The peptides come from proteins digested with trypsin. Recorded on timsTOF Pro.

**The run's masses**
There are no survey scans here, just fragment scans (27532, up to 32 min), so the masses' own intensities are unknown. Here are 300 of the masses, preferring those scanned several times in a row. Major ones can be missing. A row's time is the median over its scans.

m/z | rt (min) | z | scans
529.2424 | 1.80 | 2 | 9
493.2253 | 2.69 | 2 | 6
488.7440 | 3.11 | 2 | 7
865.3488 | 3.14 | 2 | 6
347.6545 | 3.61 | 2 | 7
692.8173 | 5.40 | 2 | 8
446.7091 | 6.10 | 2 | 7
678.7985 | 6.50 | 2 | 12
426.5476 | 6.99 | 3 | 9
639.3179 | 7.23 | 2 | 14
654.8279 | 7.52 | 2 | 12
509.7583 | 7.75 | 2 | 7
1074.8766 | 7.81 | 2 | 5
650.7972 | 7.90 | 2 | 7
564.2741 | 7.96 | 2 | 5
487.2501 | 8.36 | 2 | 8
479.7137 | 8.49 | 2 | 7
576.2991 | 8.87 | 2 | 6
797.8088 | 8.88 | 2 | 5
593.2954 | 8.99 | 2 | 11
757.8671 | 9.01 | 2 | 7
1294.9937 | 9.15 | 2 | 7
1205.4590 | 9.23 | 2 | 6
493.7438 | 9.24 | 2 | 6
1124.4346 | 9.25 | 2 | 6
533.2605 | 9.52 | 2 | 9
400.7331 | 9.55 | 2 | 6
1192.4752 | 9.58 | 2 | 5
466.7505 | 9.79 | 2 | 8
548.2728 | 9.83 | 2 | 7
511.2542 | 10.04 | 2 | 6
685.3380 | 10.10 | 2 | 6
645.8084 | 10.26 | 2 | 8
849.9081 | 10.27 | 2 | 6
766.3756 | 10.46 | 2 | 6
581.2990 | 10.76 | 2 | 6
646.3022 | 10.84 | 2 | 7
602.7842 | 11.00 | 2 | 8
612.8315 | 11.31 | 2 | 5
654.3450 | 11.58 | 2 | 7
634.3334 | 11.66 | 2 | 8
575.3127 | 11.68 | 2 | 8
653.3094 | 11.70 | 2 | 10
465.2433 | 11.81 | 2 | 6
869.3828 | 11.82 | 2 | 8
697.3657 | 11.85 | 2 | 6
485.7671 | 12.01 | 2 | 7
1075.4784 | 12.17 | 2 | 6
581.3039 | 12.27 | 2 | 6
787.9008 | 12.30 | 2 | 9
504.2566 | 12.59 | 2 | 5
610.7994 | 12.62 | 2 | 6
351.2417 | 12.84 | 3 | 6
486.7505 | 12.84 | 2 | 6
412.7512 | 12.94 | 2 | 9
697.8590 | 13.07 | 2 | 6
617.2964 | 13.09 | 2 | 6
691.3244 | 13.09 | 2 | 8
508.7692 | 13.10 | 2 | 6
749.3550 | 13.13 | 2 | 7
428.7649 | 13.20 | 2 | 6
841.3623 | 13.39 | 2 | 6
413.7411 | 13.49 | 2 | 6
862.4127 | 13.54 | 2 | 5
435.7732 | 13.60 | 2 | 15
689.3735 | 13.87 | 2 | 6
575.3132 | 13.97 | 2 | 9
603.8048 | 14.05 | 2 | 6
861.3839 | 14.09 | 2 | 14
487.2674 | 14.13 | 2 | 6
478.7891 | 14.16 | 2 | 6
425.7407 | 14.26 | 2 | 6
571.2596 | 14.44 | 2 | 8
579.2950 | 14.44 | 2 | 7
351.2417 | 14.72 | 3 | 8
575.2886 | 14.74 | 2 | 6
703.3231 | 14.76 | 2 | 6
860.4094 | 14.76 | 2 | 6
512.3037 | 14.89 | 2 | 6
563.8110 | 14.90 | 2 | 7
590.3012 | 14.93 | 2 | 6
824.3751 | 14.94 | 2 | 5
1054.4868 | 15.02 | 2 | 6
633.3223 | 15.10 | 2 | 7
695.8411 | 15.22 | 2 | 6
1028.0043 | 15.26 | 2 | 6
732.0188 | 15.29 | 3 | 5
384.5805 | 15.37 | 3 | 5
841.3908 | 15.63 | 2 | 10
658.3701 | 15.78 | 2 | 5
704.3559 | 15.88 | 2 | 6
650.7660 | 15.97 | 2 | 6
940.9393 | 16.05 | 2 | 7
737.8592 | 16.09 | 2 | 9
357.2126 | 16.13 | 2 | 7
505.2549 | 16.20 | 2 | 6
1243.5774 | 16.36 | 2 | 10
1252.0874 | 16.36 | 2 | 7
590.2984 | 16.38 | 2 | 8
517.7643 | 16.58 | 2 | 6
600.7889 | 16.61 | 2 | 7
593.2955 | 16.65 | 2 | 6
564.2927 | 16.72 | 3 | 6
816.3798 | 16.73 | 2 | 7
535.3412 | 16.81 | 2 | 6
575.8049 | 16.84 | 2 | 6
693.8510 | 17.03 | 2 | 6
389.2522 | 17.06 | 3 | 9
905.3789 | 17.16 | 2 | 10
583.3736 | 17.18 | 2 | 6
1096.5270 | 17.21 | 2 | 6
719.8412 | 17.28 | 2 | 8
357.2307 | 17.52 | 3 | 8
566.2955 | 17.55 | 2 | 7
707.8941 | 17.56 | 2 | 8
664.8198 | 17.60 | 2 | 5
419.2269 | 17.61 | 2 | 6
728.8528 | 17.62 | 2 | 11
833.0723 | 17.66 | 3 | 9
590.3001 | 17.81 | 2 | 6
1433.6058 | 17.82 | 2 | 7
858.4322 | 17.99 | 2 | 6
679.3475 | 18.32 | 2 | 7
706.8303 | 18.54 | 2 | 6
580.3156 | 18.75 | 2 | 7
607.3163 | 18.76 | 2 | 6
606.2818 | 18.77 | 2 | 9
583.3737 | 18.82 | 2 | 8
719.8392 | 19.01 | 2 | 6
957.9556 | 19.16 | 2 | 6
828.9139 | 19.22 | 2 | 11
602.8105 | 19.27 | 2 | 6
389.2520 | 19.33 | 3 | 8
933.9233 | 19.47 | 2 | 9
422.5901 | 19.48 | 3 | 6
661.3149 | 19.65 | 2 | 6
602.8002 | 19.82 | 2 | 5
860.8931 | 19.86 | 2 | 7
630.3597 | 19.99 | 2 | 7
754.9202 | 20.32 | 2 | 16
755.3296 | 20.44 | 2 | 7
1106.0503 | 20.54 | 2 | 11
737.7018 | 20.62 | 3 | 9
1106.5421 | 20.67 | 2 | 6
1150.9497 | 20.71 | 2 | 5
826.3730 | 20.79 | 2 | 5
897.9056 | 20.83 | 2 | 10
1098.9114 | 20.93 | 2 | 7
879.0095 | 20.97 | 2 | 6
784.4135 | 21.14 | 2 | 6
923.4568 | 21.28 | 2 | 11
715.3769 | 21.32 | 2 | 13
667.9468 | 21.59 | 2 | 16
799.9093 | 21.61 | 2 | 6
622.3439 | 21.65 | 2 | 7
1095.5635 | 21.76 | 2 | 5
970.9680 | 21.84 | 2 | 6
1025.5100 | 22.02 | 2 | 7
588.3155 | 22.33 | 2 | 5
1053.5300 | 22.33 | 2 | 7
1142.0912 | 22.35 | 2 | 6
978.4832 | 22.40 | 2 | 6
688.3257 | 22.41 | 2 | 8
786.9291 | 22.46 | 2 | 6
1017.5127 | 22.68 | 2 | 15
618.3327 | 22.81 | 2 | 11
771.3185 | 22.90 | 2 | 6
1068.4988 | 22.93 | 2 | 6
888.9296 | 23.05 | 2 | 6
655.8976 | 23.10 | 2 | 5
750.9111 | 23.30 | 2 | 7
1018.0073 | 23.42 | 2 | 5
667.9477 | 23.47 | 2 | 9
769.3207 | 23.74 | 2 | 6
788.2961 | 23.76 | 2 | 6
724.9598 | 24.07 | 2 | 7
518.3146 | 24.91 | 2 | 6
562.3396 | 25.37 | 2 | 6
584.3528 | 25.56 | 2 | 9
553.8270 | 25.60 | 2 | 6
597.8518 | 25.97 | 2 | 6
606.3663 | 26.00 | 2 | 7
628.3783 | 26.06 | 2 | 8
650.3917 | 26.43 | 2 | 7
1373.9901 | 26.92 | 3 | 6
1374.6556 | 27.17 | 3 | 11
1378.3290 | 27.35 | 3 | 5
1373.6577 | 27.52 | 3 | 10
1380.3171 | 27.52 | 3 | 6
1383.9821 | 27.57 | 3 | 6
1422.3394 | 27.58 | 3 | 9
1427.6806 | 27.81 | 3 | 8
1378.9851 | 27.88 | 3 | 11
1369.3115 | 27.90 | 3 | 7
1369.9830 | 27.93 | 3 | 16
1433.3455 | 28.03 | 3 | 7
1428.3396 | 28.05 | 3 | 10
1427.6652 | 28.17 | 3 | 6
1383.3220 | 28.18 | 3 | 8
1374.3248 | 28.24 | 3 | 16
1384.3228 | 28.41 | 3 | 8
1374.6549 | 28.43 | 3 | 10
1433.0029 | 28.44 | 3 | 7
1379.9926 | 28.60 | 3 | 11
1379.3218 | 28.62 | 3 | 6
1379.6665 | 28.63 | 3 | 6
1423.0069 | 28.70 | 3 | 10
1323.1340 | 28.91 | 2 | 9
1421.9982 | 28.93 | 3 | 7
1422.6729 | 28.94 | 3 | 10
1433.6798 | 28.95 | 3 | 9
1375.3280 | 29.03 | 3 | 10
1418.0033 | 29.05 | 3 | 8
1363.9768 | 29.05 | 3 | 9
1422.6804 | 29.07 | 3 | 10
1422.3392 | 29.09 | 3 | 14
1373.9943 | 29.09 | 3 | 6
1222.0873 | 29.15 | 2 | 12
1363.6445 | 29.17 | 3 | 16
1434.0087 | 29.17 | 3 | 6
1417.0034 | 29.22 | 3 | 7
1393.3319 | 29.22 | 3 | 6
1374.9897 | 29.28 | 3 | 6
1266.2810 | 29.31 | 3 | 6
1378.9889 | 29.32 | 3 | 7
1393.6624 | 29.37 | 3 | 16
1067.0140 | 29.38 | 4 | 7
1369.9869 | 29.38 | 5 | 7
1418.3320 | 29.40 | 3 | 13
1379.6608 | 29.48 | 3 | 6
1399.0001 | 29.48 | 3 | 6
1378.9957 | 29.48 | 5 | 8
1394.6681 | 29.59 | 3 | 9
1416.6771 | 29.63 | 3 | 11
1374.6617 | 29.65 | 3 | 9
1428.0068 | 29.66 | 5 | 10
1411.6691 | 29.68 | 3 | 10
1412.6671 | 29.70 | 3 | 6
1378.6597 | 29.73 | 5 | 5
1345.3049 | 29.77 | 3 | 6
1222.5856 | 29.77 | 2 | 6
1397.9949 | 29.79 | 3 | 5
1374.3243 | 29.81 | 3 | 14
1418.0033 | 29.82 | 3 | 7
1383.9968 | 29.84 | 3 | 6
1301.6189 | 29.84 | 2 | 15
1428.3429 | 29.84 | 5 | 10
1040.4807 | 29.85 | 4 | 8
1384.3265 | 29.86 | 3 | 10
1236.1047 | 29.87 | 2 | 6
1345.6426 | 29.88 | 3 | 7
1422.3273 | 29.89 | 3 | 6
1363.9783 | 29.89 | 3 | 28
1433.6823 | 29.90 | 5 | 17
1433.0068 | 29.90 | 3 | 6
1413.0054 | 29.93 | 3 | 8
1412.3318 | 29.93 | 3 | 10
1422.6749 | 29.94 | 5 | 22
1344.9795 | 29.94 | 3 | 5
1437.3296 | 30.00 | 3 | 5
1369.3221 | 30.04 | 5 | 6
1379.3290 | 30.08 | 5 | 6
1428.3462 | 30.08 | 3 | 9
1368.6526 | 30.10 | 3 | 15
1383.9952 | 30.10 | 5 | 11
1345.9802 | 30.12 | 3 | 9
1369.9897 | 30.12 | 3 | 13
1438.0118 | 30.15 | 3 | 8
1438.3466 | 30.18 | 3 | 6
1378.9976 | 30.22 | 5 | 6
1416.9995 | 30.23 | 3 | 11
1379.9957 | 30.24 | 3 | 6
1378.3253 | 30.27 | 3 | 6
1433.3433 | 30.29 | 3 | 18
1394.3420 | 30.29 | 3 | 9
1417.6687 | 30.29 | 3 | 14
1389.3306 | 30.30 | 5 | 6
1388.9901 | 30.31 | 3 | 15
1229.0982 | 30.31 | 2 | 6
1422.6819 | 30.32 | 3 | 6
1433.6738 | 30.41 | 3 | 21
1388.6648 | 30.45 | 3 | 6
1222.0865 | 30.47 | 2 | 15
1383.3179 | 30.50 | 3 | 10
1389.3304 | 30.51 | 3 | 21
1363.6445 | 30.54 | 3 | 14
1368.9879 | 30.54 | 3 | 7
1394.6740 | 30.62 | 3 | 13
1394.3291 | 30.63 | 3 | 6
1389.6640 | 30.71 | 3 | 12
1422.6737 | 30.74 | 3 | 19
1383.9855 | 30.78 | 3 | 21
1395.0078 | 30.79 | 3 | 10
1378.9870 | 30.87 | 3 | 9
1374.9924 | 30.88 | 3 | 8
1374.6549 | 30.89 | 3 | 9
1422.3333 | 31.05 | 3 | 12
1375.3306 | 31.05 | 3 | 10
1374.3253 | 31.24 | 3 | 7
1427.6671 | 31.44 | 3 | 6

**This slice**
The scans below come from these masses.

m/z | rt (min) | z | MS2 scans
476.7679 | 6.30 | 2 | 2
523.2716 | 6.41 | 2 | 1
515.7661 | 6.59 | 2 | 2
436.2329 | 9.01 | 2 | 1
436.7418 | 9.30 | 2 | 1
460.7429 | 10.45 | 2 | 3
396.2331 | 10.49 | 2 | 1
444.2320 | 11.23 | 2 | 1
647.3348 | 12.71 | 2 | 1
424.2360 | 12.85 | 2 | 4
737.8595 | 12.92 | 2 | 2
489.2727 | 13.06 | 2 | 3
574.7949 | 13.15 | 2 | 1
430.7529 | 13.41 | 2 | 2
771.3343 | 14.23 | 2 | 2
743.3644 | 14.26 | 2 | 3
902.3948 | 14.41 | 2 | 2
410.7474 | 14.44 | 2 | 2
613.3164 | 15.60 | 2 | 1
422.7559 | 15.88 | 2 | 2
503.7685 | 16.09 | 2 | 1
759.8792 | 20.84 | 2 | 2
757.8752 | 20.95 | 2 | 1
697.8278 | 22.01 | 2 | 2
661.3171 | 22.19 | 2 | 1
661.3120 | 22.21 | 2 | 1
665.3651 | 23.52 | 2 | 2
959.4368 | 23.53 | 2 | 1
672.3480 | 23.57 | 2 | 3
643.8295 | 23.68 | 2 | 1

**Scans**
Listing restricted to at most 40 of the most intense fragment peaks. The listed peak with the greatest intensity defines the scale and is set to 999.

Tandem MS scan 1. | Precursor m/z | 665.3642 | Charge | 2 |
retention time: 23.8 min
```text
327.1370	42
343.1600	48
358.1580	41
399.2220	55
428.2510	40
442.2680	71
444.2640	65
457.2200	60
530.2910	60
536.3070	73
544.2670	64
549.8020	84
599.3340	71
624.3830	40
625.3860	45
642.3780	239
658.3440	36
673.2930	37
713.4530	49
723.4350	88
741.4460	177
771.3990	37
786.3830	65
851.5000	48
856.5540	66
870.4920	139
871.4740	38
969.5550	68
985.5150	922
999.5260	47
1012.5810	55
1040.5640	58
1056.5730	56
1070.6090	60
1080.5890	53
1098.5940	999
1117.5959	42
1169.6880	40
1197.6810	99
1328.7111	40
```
Ion assignments:
442.2680: b4
642.3780: b6
741.4460: b7
870.4920: b8
985.5150: b9
1098.5940: b10
549.8020: b10++
1197.6810: b11
599.3340: b11++
723.4350: b7-H2O
1080.5890: b10-H2O
713.4530: a7
1070.6090: a10
358.1580: internal EDL
Interpretation: AKLESLVEDLVN (secure, 99%)

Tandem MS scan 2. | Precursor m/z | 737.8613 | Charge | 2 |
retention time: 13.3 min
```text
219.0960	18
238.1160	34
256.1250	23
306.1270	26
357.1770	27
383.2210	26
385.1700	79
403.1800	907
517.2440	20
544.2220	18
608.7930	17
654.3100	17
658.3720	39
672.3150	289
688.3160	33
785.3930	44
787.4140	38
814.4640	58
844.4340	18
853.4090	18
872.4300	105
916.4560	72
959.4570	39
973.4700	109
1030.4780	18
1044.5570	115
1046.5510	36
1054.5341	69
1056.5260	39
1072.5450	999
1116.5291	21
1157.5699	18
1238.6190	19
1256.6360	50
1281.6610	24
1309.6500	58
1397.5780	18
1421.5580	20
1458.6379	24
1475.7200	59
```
Ion assignments:
219.0960: y2
306.1270: y3
403.1800: y4
688.3160: y7
658.3720: b6
787.4140: b7
916.4560: b8
973.4700: b9
1072.5450: b10
1256.6360: b12
385.1700: y4-H2O
672.3150: y13-H2O++
1054.5341: b10-H2O
1238.6190: b12-H2O
1309.6500: b13-H2O
1044.5570: a10
238.1160: internal PSA-H2O
256.1250: internal PSA
Interpretation: LSSIKEEEGVPSAE (secure, 99%)

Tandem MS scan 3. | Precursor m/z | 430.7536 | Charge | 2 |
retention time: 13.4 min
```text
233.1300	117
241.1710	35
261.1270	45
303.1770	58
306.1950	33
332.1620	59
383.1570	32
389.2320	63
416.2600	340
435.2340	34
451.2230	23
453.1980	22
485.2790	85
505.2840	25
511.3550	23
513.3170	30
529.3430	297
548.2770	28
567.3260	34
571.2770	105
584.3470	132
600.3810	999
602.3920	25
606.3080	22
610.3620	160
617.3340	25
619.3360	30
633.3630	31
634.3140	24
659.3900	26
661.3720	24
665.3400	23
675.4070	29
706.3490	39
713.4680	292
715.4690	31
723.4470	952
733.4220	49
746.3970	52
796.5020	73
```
Ion assignments:
303.1770: y2
416.2600: y3
529.3430: y4
600.3810: y5
713.4680: y6
261.1270: b2
332.1620: b3
233.1300: a2
Interpretation: M(ox)IALIQR (secure, 98%)

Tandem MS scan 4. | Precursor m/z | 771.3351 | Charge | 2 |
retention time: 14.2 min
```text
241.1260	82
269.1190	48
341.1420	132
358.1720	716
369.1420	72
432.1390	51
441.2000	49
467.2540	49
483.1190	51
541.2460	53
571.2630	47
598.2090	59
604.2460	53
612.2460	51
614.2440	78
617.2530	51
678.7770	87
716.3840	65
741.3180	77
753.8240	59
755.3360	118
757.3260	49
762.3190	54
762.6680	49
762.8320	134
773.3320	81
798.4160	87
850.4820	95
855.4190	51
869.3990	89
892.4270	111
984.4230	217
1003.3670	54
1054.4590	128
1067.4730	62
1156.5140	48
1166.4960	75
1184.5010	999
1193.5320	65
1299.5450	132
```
Ion assignments:
358.1720: y4
869.3990: b10
984.4230: b11
1184.5010: b13
341.1420: y4-NH3
1166.4960: b13-H2O
1156.5140: a13
762.3190: prec-H2O++
762.8320: prec-NH3++
Interpretation: LPSAAGDDAADAEPGNA (uncertain, 60%)

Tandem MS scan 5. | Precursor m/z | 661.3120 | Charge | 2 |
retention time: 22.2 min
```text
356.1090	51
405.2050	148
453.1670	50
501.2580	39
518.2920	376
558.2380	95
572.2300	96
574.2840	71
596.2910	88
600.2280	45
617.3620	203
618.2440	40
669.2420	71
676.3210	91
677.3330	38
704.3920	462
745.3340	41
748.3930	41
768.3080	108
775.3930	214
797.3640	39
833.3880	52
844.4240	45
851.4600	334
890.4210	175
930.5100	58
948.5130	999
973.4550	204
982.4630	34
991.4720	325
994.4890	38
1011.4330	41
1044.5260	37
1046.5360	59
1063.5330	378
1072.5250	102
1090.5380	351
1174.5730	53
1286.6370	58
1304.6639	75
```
Ion assignments:
405.2050: y3
518.2920: y4
617.3620: y5
704.3920: y6
851.4600: y7
948.5130: y8
1063.5330: y9
618.2440: b5
930.5100: y8-H2O
1174.5730: y10-H2O
356.1090: b3-H2O
600.2280: b5-H2O
Interpretation: EEDPFSVLTER (secure, 99%)

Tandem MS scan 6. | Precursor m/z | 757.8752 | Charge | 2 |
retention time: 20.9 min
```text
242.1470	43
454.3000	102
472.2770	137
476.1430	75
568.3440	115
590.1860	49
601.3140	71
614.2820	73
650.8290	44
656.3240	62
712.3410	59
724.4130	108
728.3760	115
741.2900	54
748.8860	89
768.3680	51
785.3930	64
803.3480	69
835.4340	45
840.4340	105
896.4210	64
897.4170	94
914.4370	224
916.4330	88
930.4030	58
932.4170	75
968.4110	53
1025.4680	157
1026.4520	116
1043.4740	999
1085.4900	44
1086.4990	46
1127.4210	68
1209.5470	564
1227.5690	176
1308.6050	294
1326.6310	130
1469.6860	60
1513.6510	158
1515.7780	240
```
Ion assignments:
472.2770: y5
601.3140: y6
242.1470: b2
454.3000: b4
568.3440: b5
728.3760: b6
785.3930: b7
914.4370: b8
1043.4740: b9
1227.5690: b11
1326.6310: b12
712.3410: y7-H2O
768.3680: b7-NH3
896.4210: b8-H2O
897.4170: b8-NH3
1025.4680: b9-H2O
1026.4520: b9-NH3
1209.5470: b11-H2O
1308.6050: b12-H2O
748.8860: prec-H2O++
476.1430: internal C(cam)GEE
Interpretation: QIVLNC(cam)GEEPSVVA (secure, 99%)

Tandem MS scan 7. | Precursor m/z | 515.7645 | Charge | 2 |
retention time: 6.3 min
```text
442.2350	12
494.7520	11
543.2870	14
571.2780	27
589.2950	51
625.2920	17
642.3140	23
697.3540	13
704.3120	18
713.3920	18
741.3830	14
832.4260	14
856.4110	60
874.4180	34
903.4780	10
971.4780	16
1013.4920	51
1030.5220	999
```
Ion assignments:
589.2950: y5
704.3120: y6
874.4180: y8
442.2350: b4
571.2780: b5
642.3140: b6
741.3830: b7
856.4110: b8
625.2920: b6-NH3
543.2870: a5
713.3920: a7
1030.5220: prec
Interpretation: RAVDEAVDR (secure, 99%)

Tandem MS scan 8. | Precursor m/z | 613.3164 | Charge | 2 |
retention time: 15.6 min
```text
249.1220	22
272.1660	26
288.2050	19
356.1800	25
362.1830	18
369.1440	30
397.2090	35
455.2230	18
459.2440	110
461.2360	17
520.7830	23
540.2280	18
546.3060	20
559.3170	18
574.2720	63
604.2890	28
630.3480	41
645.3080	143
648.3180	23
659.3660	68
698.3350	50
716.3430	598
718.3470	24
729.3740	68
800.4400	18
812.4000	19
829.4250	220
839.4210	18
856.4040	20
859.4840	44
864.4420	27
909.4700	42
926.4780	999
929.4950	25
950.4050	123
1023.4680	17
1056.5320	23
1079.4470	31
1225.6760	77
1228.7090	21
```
Ion assignments:
459.2440: y3
574.2720: y4
645.3080: y5
716.3430: y6
829.4250: y7
926.4780: y8
397.2090: b4
698.3350: y6-H2O
812.4000: y7-NH3
Interpretation: ADIPLAADHFR (secure, 99%)

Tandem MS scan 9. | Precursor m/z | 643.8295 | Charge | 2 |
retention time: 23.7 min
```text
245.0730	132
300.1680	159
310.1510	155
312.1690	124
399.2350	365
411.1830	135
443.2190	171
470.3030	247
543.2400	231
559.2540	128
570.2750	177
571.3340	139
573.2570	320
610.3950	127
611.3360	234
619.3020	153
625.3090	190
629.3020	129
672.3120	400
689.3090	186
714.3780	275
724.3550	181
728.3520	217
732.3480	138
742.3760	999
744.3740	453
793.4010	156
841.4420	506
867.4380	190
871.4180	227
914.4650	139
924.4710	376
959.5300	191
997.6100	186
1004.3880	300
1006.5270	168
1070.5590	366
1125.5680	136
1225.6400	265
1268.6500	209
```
Ion assignments:
300.1680: b2
399.2350: b3
742.3760: b6
841.4420: b7
1070.5590: b9
871.4180: y8-NH3
724.3550: b6-H2O
924.4710: b8-H2O
714.3780: a6
Interpretation: WLVVDEVTQPT (probable, 95%)

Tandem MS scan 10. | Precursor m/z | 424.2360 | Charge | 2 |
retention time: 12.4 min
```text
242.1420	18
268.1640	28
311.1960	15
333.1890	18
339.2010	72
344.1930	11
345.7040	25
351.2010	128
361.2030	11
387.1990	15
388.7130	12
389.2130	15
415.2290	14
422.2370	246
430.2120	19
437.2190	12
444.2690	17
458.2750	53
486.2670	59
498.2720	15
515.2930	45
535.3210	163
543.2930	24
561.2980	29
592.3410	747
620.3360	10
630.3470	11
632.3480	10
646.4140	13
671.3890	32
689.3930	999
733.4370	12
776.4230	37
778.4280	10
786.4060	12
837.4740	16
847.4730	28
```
Ion assignments:
351.2010: y3
422.2370: y4
535.3210: y5
268.1640: y5++
592.3410: y6
689.3930: y7
776.4230: y8
388.7130: y8++
333.1890: y3-H2O
415.2290: prec-H2O++
339.2010: internal PGIA
389.2130: internal GIAF
486.2670: internal PGIAF
543.2930: internal PGIAFG
Interpretation: ASPGIAFGK (secure, 99%)

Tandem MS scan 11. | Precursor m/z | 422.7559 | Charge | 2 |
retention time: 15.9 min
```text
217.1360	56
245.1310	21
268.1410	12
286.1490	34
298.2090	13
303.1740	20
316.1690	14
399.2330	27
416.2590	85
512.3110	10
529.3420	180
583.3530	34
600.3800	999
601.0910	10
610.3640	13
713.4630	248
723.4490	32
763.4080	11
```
Relative to scan 3, the neutral mass is about 16.00 Da lighter. Recurring here: that scan's y2, y3, y4, y5 and y6. Shifted by that mass: that scan's b2 to 245.1310, b3 to 316.1690.
Ion assignments:
303.1740: y2
416.2590: y3
529.3420: y4
600.3800: y5
713.4630: y6
245.1310: b2
316.1690: b3
286.1490: y2-NH3
399.2330: y3-NH3
512.3110: y4-NH3
583.3530: y5-NH3
217.1360: a2
298.2090: internal IAL
Interpretation: MIALIQR (secure, 99%)

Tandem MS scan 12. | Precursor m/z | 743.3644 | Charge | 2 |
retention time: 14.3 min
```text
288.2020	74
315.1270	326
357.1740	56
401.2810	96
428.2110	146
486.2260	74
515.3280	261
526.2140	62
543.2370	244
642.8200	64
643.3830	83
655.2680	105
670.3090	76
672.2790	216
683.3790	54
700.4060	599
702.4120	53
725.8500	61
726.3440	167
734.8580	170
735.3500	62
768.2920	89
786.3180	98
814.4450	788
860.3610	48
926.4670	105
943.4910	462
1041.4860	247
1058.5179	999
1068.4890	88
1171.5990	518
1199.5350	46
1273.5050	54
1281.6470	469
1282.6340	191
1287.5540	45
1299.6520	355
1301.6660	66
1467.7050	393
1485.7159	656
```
Ion assignments:
288.2020: y2
401.2810: y3
515.3280: y4
643.3830: y5
700.4060: y6
814.4450: y7
943.4910: y8
1058.5179: y9
1171.5990: y10
1299.6520: y11
315.1270: b3
428.2110: b4
543.2370: b5
672.2790: b6
786.3180: b7
683.3790: y6-NH3
926.4670: y8-NH3
1041.4860: y9-NH3
1281.6470: y11-H2O
1282.6340: y11-NH3
526.2140: b5-NH3
734.8580: prec-NH3++
1485.7159: prec
357.1740: internal QLD
Interpretation: GEQLDENGQNLIR (secure, 99%)

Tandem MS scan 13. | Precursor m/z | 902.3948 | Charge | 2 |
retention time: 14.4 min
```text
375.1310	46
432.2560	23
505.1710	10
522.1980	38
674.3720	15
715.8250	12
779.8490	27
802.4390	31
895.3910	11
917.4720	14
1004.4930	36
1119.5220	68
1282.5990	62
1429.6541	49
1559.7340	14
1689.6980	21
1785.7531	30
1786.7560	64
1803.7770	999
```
Ion assignments:
432.2560: y3
674.3720: y5
802.4390: y6
917.4720: y7
1004.4930: y8
1119.5220: y9
1282.5990: y10
1429.6541: y11
779.8490: y12++
375.1310: b3
522.1980: b4
505.1710: b4-NH3
1803.7770: prec
Interpretation: NMEFYDSDQEIEKR (secure, 99%)

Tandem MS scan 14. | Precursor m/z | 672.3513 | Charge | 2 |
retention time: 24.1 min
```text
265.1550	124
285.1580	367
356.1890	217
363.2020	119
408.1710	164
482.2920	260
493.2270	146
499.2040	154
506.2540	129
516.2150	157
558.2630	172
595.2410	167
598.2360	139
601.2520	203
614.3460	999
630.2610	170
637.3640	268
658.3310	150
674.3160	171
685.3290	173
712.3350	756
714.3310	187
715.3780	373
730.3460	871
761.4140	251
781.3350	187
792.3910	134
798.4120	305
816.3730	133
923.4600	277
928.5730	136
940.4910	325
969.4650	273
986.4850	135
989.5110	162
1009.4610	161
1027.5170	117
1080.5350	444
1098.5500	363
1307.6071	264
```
Ion assignments:
614.3460: y6
285.1580: b3
356.1890: b4
516.2150: b5
730.3460: b7
940.4910: b9
1027.5170: b10
1098.5500: b11
712.3350: b7-H2O
923.4600: b9-NH3
1080.5350: b11-H2O
482.2920: internal PISAL
Interpretation: NGLAC(cam)ITPISALN (secure, 99%)

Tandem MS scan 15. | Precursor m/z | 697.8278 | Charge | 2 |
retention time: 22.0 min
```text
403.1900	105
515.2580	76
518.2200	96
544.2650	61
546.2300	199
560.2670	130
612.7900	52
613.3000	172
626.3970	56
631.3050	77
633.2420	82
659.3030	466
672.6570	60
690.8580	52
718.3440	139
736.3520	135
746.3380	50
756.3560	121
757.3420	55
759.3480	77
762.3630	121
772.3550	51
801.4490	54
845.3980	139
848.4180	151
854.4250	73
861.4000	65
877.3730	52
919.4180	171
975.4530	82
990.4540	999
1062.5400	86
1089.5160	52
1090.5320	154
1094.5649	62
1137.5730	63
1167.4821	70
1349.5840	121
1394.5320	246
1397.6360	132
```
Ion assignments:
736.3520: y7
659.3030: b6
756.3560: b7
919.4180: b8
990.4540: b9
1089.5160: b10
631.3050: a6
560.2670: internal PYAVE
Interpretation: IMLDGEPYAVEAS (favoured, 80%)

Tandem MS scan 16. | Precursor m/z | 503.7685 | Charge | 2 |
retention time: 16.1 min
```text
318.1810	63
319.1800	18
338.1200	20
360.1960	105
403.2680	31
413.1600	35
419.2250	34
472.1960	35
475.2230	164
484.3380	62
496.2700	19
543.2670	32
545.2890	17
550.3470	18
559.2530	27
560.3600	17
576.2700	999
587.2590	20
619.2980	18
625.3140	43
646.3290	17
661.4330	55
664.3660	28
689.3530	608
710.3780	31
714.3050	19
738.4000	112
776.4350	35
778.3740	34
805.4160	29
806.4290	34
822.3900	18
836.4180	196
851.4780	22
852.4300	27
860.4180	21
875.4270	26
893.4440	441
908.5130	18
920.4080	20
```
Ion assignments:
360.1960: y4
475.2230: y5
576.2700: y6
689.3530: y7
836.4180: y8
893.4440: y9
318.1810: b3
875.4270: y9-H2O
419.2250: internal GFIT
Interpretation: LGFITDAGGR (secure, 99%)

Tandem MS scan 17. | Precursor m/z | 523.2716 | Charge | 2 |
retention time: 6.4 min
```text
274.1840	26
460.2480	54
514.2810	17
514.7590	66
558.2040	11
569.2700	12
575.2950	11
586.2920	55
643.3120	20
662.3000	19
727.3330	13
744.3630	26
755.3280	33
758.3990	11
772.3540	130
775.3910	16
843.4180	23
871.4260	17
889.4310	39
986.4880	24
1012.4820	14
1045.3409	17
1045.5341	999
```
Ion assignments:
274.1840: y2
460.2480: y4
662.3000: y6
775.3910: y7
889.4310: y8
586.2920: b5
643.3120: b6
772.3540: b7
871.4260: b8
569.2700: b5-NH3
755.3280: b7-NH3
744.3630: a7
514.7590: prec-NH3++
1045.5341: prec
Interpretation: RNLSDGEVR (secure, 99%)

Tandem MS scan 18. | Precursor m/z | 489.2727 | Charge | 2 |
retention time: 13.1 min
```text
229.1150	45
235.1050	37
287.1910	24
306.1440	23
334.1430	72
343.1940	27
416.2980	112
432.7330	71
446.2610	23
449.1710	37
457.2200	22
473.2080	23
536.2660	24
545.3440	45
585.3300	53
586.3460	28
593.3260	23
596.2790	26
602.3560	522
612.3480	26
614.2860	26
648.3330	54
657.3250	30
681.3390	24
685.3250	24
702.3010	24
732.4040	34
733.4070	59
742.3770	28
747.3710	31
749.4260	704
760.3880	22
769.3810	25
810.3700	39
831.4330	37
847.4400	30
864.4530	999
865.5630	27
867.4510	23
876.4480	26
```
Ion assignments:
416.2980: y3
545.3440: y4
602.3560: y5
749.4260: y6
864.4530: y7
432.7330: y7++
229.1150: b2
585.3300: y5-NH3
732.4040: y6-NH3
847.4400: y7-NH3
657.3250: b6-H2O
Interpretation: IDFGEIKR (secure, 99%)

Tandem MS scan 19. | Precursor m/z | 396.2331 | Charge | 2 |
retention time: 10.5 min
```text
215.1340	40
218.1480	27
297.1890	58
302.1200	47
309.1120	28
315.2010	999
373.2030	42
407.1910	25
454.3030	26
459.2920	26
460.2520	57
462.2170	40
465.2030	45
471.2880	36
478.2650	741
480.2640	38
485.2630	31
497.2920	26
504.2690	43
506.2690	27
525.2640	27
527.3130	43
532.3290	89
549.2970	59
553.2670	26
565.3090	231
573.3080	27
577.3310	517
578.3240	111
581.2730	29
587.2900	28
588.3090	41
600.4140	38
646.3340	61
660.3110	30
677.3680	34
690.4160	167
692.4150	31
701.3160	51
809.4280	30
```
Ion assignments:
218.1480: y2
315.2010: y3
478.2650: y4
577.3310: y5
690.4160: y6
297.1890: y3-H2O
460.2520: y4-H2O
Interpretation: TLVYPAK (secure, 99%)

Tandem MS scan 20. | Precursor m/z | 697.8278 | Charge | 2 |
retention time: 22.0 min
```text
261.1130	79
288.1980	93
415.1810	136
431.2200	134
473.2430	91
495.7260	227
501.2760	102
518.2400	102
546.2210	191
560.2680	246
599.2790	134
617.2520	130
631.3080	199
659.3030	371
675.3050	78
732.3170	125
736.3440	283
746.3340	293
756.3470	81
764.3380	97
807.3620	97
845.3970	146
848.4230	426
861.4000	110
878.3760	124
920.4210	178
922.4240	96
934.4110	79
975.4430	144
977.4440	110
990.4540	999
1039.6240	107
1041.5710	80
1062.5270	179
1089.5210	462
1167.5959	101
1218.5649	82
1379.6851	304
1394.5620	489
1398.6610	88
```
Ion assignments:
736.3440: y7
922.4240: y9
473.2430: b4
659.3030: b6
756.3470: b7
990.4540: b9
1089.5210: b10
1218.5649: b11
631.3080: a6
415.1810: internal LDGE
560.2680: internal PYAVE
Interpretation: IMLDGEPYAVEAS (secure, 99%)

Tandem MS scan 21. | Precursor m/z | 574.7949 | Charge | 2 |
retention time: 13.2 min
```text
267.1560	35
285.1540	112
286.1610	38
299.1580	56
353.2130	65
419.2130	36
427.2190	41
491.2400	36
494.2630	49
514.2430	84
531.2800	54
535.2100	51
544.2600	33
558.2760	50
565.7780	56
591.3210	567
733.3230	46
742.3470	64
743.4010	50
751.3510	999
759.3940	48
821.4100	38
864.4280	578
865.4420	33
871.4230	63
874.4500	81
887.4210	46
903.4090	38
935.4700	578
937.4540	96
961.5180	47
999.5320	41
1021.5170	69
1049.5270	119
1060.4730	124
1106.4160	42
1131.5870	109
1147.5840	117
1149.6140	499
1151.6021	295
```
Ion assignments:
494.2630: y4
591.3210: y5
751.3510: y6
864.4280: y7
935.4700: y8
1049.5270: y9
285.1540: b3
558.2760: b5
565.7780: prec-H2O++
Interpretation: VNAIC(cam)PGYVR (secure, 99%)

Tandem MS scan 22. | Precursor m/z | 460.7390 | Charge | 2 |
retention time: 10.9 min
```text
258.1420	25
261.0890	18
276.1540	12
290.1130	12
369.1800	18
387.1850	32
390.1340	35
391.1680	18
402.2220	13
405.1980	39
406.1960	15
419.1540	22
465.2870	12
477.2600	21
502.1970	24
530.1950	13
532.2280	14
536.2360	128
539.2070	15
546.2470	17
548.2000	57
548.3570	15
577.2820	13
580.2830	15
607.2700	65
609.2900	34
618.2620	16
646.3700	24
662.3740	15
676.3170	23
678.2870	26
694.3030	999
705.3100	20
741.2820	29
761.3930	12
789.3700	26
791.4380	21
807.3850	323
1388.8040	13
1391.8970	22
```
Ion assignments:
276.1540: y2
405.1980: y3
536.2360: y4
607.2700: y5
694.3030: y6
807.3850: y7
258.1420: y2-H2O
387.1850: y3-H2O
789.3700: y7-H2O
261.0890: internal ME
290.1130: internal SAM
419.1540: internal SAME
Interpretation: LISAMEEK (secure, 99%)

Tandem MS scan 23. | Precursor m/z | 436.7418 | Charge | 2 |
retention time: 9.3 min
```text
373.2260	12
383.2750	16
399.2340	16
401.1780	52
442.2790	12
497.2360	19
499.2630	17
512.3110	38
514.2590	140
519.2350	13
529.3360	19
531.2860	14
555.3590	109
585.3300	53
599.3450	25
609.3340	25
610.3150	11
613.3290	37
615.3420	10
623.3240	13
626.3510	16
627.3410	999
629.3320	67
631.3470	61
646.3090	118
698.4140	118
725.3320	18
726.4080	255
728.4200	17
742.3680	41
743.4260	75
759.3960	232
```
Ion assignments:
646.3090: y5
759.3960: y6
383.2750: b3
512.3110: b4
627.3410: b5
726.4080: b6
742.3680: y6-NH3
609.3340: b5-H2O
610.3150: b5-NH3
599.3450: a5
698.4140: a6
399.2340: internal LRE
514.2590: internal LRED
Interpretation: ILREDVQ (secure, 99%)

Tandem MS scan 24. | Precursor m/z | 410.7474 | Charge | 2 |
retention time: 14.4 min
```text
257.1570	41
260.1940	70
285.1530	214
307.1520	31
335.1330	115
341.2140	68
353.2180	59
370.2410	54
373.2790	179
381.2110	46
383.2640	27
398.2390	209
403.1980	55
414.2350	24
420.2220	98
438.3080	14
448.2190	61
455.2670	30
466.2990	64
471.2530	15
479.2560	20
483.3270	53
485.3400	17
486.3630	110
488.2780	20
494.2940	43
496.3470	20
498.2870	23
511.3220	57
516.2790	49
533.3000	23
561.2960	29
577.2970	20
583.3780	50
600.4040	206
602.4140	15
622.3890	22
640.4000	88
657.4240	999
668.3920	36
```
Ion assignments:
260.1940: y2
373.2790: y3
486.3630: y4
600.4040: y5
657.4240: y6
335.1330: b3
448.2190: b4
561.2960: b5
583.3780: y5-NH3
640.4000: y6-NH3
420.2220: a4
285.1530: internal GNI
341.2140: internal NIL
398.2390: internal GNIL
Interpretation: YGNILLK (secure, 99%)

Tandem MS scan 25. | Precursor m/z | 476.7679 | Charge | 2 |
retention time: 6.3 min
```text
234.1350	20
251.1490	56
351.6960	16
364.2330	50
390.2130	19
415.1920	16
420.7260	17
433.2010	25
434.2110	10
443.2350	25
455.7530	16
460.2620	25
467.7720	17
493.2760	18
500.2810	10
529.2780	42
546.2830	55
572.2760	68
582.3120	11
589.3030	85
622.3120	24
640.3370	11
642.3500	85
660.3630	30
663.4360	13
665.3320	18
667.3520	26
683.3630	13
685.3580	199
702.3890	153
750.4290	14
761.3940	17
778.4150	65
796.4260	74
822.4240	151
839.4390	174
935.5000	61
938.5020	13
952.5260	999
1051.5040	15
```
Ion assignments:
460.2620: y3
589.3030: y4
702.3890: y5
351.6960: y5++
839.4390: y6
251.1490: b2
364.2330: b3
493.2760: b4
622.3120: b5
778.4150: b6
443.2350: y3-NH3
572.2760: y4-NH3
685.3580: y5-NH3
822.4240: y6-NH3
761.3940: b6-NH3
952.5260: prec
415.1920: internal EER
Interpretation: IHIEERR (secure, 99%)

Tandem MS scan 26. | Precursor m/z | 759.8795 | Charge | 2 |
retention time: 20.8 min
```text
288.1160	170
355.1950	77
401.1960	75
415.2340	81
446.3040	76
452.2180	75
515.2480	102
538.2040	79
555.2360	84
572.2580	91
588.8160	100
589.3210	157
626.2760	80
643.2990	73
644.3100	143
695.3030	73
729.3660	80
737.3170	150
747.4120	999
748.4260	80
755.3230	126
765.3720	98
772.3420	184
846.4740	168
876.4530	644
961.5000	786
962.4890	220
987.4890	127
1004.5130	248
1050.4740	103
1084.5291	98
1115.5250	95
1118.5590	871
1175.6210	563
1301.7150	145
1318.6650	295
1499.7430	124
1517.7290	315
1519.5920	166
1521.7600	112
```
Ion assignments:
747.4120: y6
876.4530: y7
1004.5130: y8
1118.5590: y9
1318.6650: y11
288.1160: b3
401.1960: b4
515.2480: b5
643.2990: b6
772.3420: b7
987.4890: y8-NH3
626.2760: b6-NH3
755.3230: b7-NH3
Interpretation: AESINQEPGFLWK (secure, 99%)

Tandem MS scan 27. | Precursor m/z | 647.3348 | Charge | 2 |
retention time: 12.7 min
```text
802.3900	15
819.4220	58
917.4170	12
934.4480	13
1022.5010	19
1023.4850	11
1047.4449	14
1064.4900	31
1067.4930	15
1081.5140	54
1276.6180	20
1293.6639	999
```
Ion assignments:
819.4220: y6
934.4480: y7
1081.5140: y8
1022.5010: b8
802.3900: y6-NH3
917.4170: y7-NH3
1064.4900: y8-NH3
1293.6639: prec
Interpretation: VIFDNNYRPR (probable, 90%)

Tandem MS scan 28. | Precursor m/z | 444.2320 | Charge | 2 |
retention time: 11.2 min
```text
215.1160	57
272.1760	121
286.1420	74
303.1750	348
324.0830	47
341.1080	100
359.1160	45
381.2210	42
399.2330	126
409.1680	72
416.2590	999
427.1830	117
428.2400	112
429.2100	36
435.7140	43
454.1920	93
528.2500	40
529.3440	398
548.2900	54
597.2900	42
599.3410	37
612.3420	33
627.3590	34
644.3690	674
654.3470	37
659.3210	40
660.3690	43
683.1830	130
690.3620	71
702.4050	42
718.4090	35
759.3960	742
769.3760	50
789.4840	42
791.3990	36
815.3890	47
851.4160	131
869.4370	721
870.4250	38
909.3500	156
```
Ion assignments:
303.1750: y3
416.2590: y4
529.3440: y5
644.3690: y6
759.3960: y7
359.1160: b3
215.1160: y2-NH3
399.2330: y4-NH3
341.1080: b3-H2O
454.1920: b4-H2O
435.7140: prec-NH3++
Interpretation: QDDILAGR (secure, 99%)

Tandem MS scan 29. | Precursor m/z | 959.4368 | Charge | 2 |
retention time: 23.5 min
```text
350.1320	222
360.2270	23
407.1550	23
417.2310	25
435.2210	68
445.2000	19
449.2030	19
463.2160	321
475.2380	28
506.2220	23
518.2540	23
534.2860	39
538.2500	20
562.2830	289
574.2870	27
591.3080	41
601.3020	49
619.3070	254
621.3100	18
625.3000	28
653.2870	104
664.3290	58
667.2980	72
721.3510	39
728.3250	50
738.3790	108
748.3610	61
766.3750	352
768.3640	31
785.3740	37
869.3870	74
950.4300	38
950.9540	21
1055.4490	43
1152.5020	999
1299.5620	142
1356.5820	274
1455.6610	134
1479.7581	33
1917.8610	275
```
Ion assignments:
538.2500: y4
667.2980: y5
869.3870: y7
1055.4490: y9
1152.5020: y10
1299.5620: y11
1356.5820: y12
1455.6610: y13
728.3250: y13++
350.1320: b3
463.2160: b4
562.2830: b5
619.3070: b6
766.3750: b7
445.2000: b4-H2O
601.3020: b6-H2O
748.3610: b7-H2O
435.2210: a4
591.3080: a6
738.3790: a7
950.4300: prec-H2O++
1917.8610: prec
360.2270: internal FIV
Interpretation: SDFIVGFPGETTEDFEK (secure, 99%)

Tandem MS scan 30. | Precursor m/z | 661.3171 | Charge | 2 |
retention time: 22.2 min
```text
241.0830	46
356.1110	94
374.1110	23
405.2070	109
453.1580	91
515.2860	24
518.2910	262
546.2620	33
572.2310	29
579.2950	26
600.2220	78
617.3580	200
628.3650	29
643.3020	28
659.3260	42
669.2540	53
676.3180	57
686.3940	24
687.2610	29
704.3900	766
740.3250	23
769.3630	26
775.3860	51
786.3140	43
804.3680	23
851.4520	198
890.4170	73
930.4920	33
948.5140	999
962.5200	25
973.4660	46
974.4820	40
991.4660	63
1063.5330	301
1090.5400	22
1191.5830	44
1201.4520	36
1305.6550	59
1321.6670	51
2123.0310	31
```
The same precursor as scan 5 and at about the same time. The peaks in common include scan 5's y3, y4, y5, y6, y7, y8 and y9.
Ion assignments:
405.2070: y3
518.2910: y4
617.3580: y5
704.3900: y6
851.4520: y7
948.5140: y8
1063.5330: y9
930.4920: y8-H2O
241.0830: b2-H2O
356.1110: b3-H2O
453.1580: b4-H2O
600.2220: b5-H2O
687.2610: b6-H2O
Interpretation: EEDPFSVLTER (secure, 99%)

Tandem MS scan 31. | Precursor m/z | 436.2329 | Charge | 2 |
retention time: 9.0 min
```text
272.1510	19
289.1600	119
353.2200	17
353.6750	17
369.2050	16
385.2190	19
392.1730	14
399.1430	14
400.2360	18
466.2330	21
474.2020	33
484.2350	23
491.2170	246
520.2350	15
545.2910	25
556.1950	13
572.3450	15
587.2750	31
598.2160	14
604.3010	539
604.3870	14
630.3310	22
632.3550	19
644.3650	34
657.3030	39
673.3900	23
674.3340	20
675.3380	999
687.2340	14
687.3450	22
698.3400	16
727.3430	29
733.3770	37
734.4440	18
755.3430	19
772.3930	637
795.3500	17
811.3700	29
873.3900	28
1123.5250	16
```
Ion assignments:
289.1600: y2
491.2170: y4
604.3010: y5
675.3380: y6
772.3930: y7
587.2750: y5-NH3
484.2350: internal PALSD
Interpretation: VPALSDNR (secure, 99%)

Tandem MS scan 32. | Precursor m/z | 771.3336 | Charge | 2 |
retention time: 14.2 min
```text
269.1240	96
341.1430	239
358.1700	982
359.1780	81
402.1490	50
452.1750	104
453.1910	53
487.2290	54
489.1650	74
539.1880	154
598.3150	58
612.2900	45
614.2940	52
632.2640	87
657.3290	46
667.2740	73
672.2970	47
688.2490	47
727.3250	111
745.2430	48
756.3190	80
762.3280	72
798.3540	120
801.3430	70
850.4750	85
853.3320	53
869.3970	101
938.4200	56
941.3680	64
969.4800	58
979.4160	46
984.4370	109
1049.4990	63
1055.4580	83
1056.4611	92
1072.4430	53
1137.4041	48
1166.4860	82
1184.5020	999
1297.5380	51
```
Ion assignments:
358.1700: y4
612.2900: b7
727.3250: b8
798.3540: b9
869.3970: b10
984.4370: b11
1055.4580: b12
1184.5020: b13
341.1430: y4-NH3
1166.4860: b13-H2O
762.3280: prec-H2O++
269.1240: internal PGN
1056.4611: b12 isotope
Interpretation: LPSAAGDDAADAEPGNA (probable, 90%)

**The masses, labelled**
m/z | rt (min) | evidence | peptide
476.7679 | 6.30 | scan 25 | IHIEERR
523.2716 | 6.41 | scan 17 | RNLSDGEVR
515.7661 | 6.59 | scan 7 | RAVDEAVDR
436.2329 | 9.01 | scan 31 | VPALSDNR
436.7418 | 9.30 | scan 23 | ILREDVQ
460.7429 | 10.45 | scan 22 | LISAMEEK
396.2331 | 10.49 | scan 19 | TLVYPAK
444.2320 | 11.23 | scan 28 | QDDILAGR
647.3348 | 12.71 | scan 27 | VIFDNNYRPR
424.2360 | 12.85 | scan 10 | ASPGIAFGK
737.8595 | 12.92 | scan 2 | LSSIKEEEGVPSAE
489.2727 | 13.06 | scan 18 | IDFGEIKR
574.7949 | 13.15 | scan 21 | VNAIC(cam)PGYVR
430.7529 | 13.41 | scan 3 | M(ox)IALIQR
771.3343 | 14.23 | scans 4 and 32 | LPSAAGDDAADAEPGNA
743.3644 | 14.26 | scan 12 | GEQLDENGQNLIR
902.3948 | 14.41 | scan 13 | NMEFYDSDQEIEKR
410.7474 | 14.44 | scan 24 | YGNILLK
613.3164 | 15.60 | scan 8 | ADIPLAADHFR
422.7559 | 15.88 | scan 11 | MIALIQR
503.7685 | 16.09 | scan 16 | LGFITDAGGR
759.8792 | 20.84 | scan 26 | AESINQEPGFLWK
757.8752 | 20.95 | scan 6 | QIVLNC(cam)GEEPSVVA
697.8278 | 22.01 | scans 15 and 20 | IMLDGEPYAVEAS
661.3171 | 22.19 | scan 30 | EEDPFSVLTER
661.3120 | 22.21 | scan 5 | EEDPFSVLTER
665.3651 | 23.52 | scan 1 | AKLESLVEDLVN
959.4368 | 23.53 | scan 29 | SDFIVGFPGETTEDFEK
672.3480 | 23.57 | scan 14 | NGLAC(cam)ITPISALN
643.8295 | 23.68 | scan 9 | WLVVDEVTQPT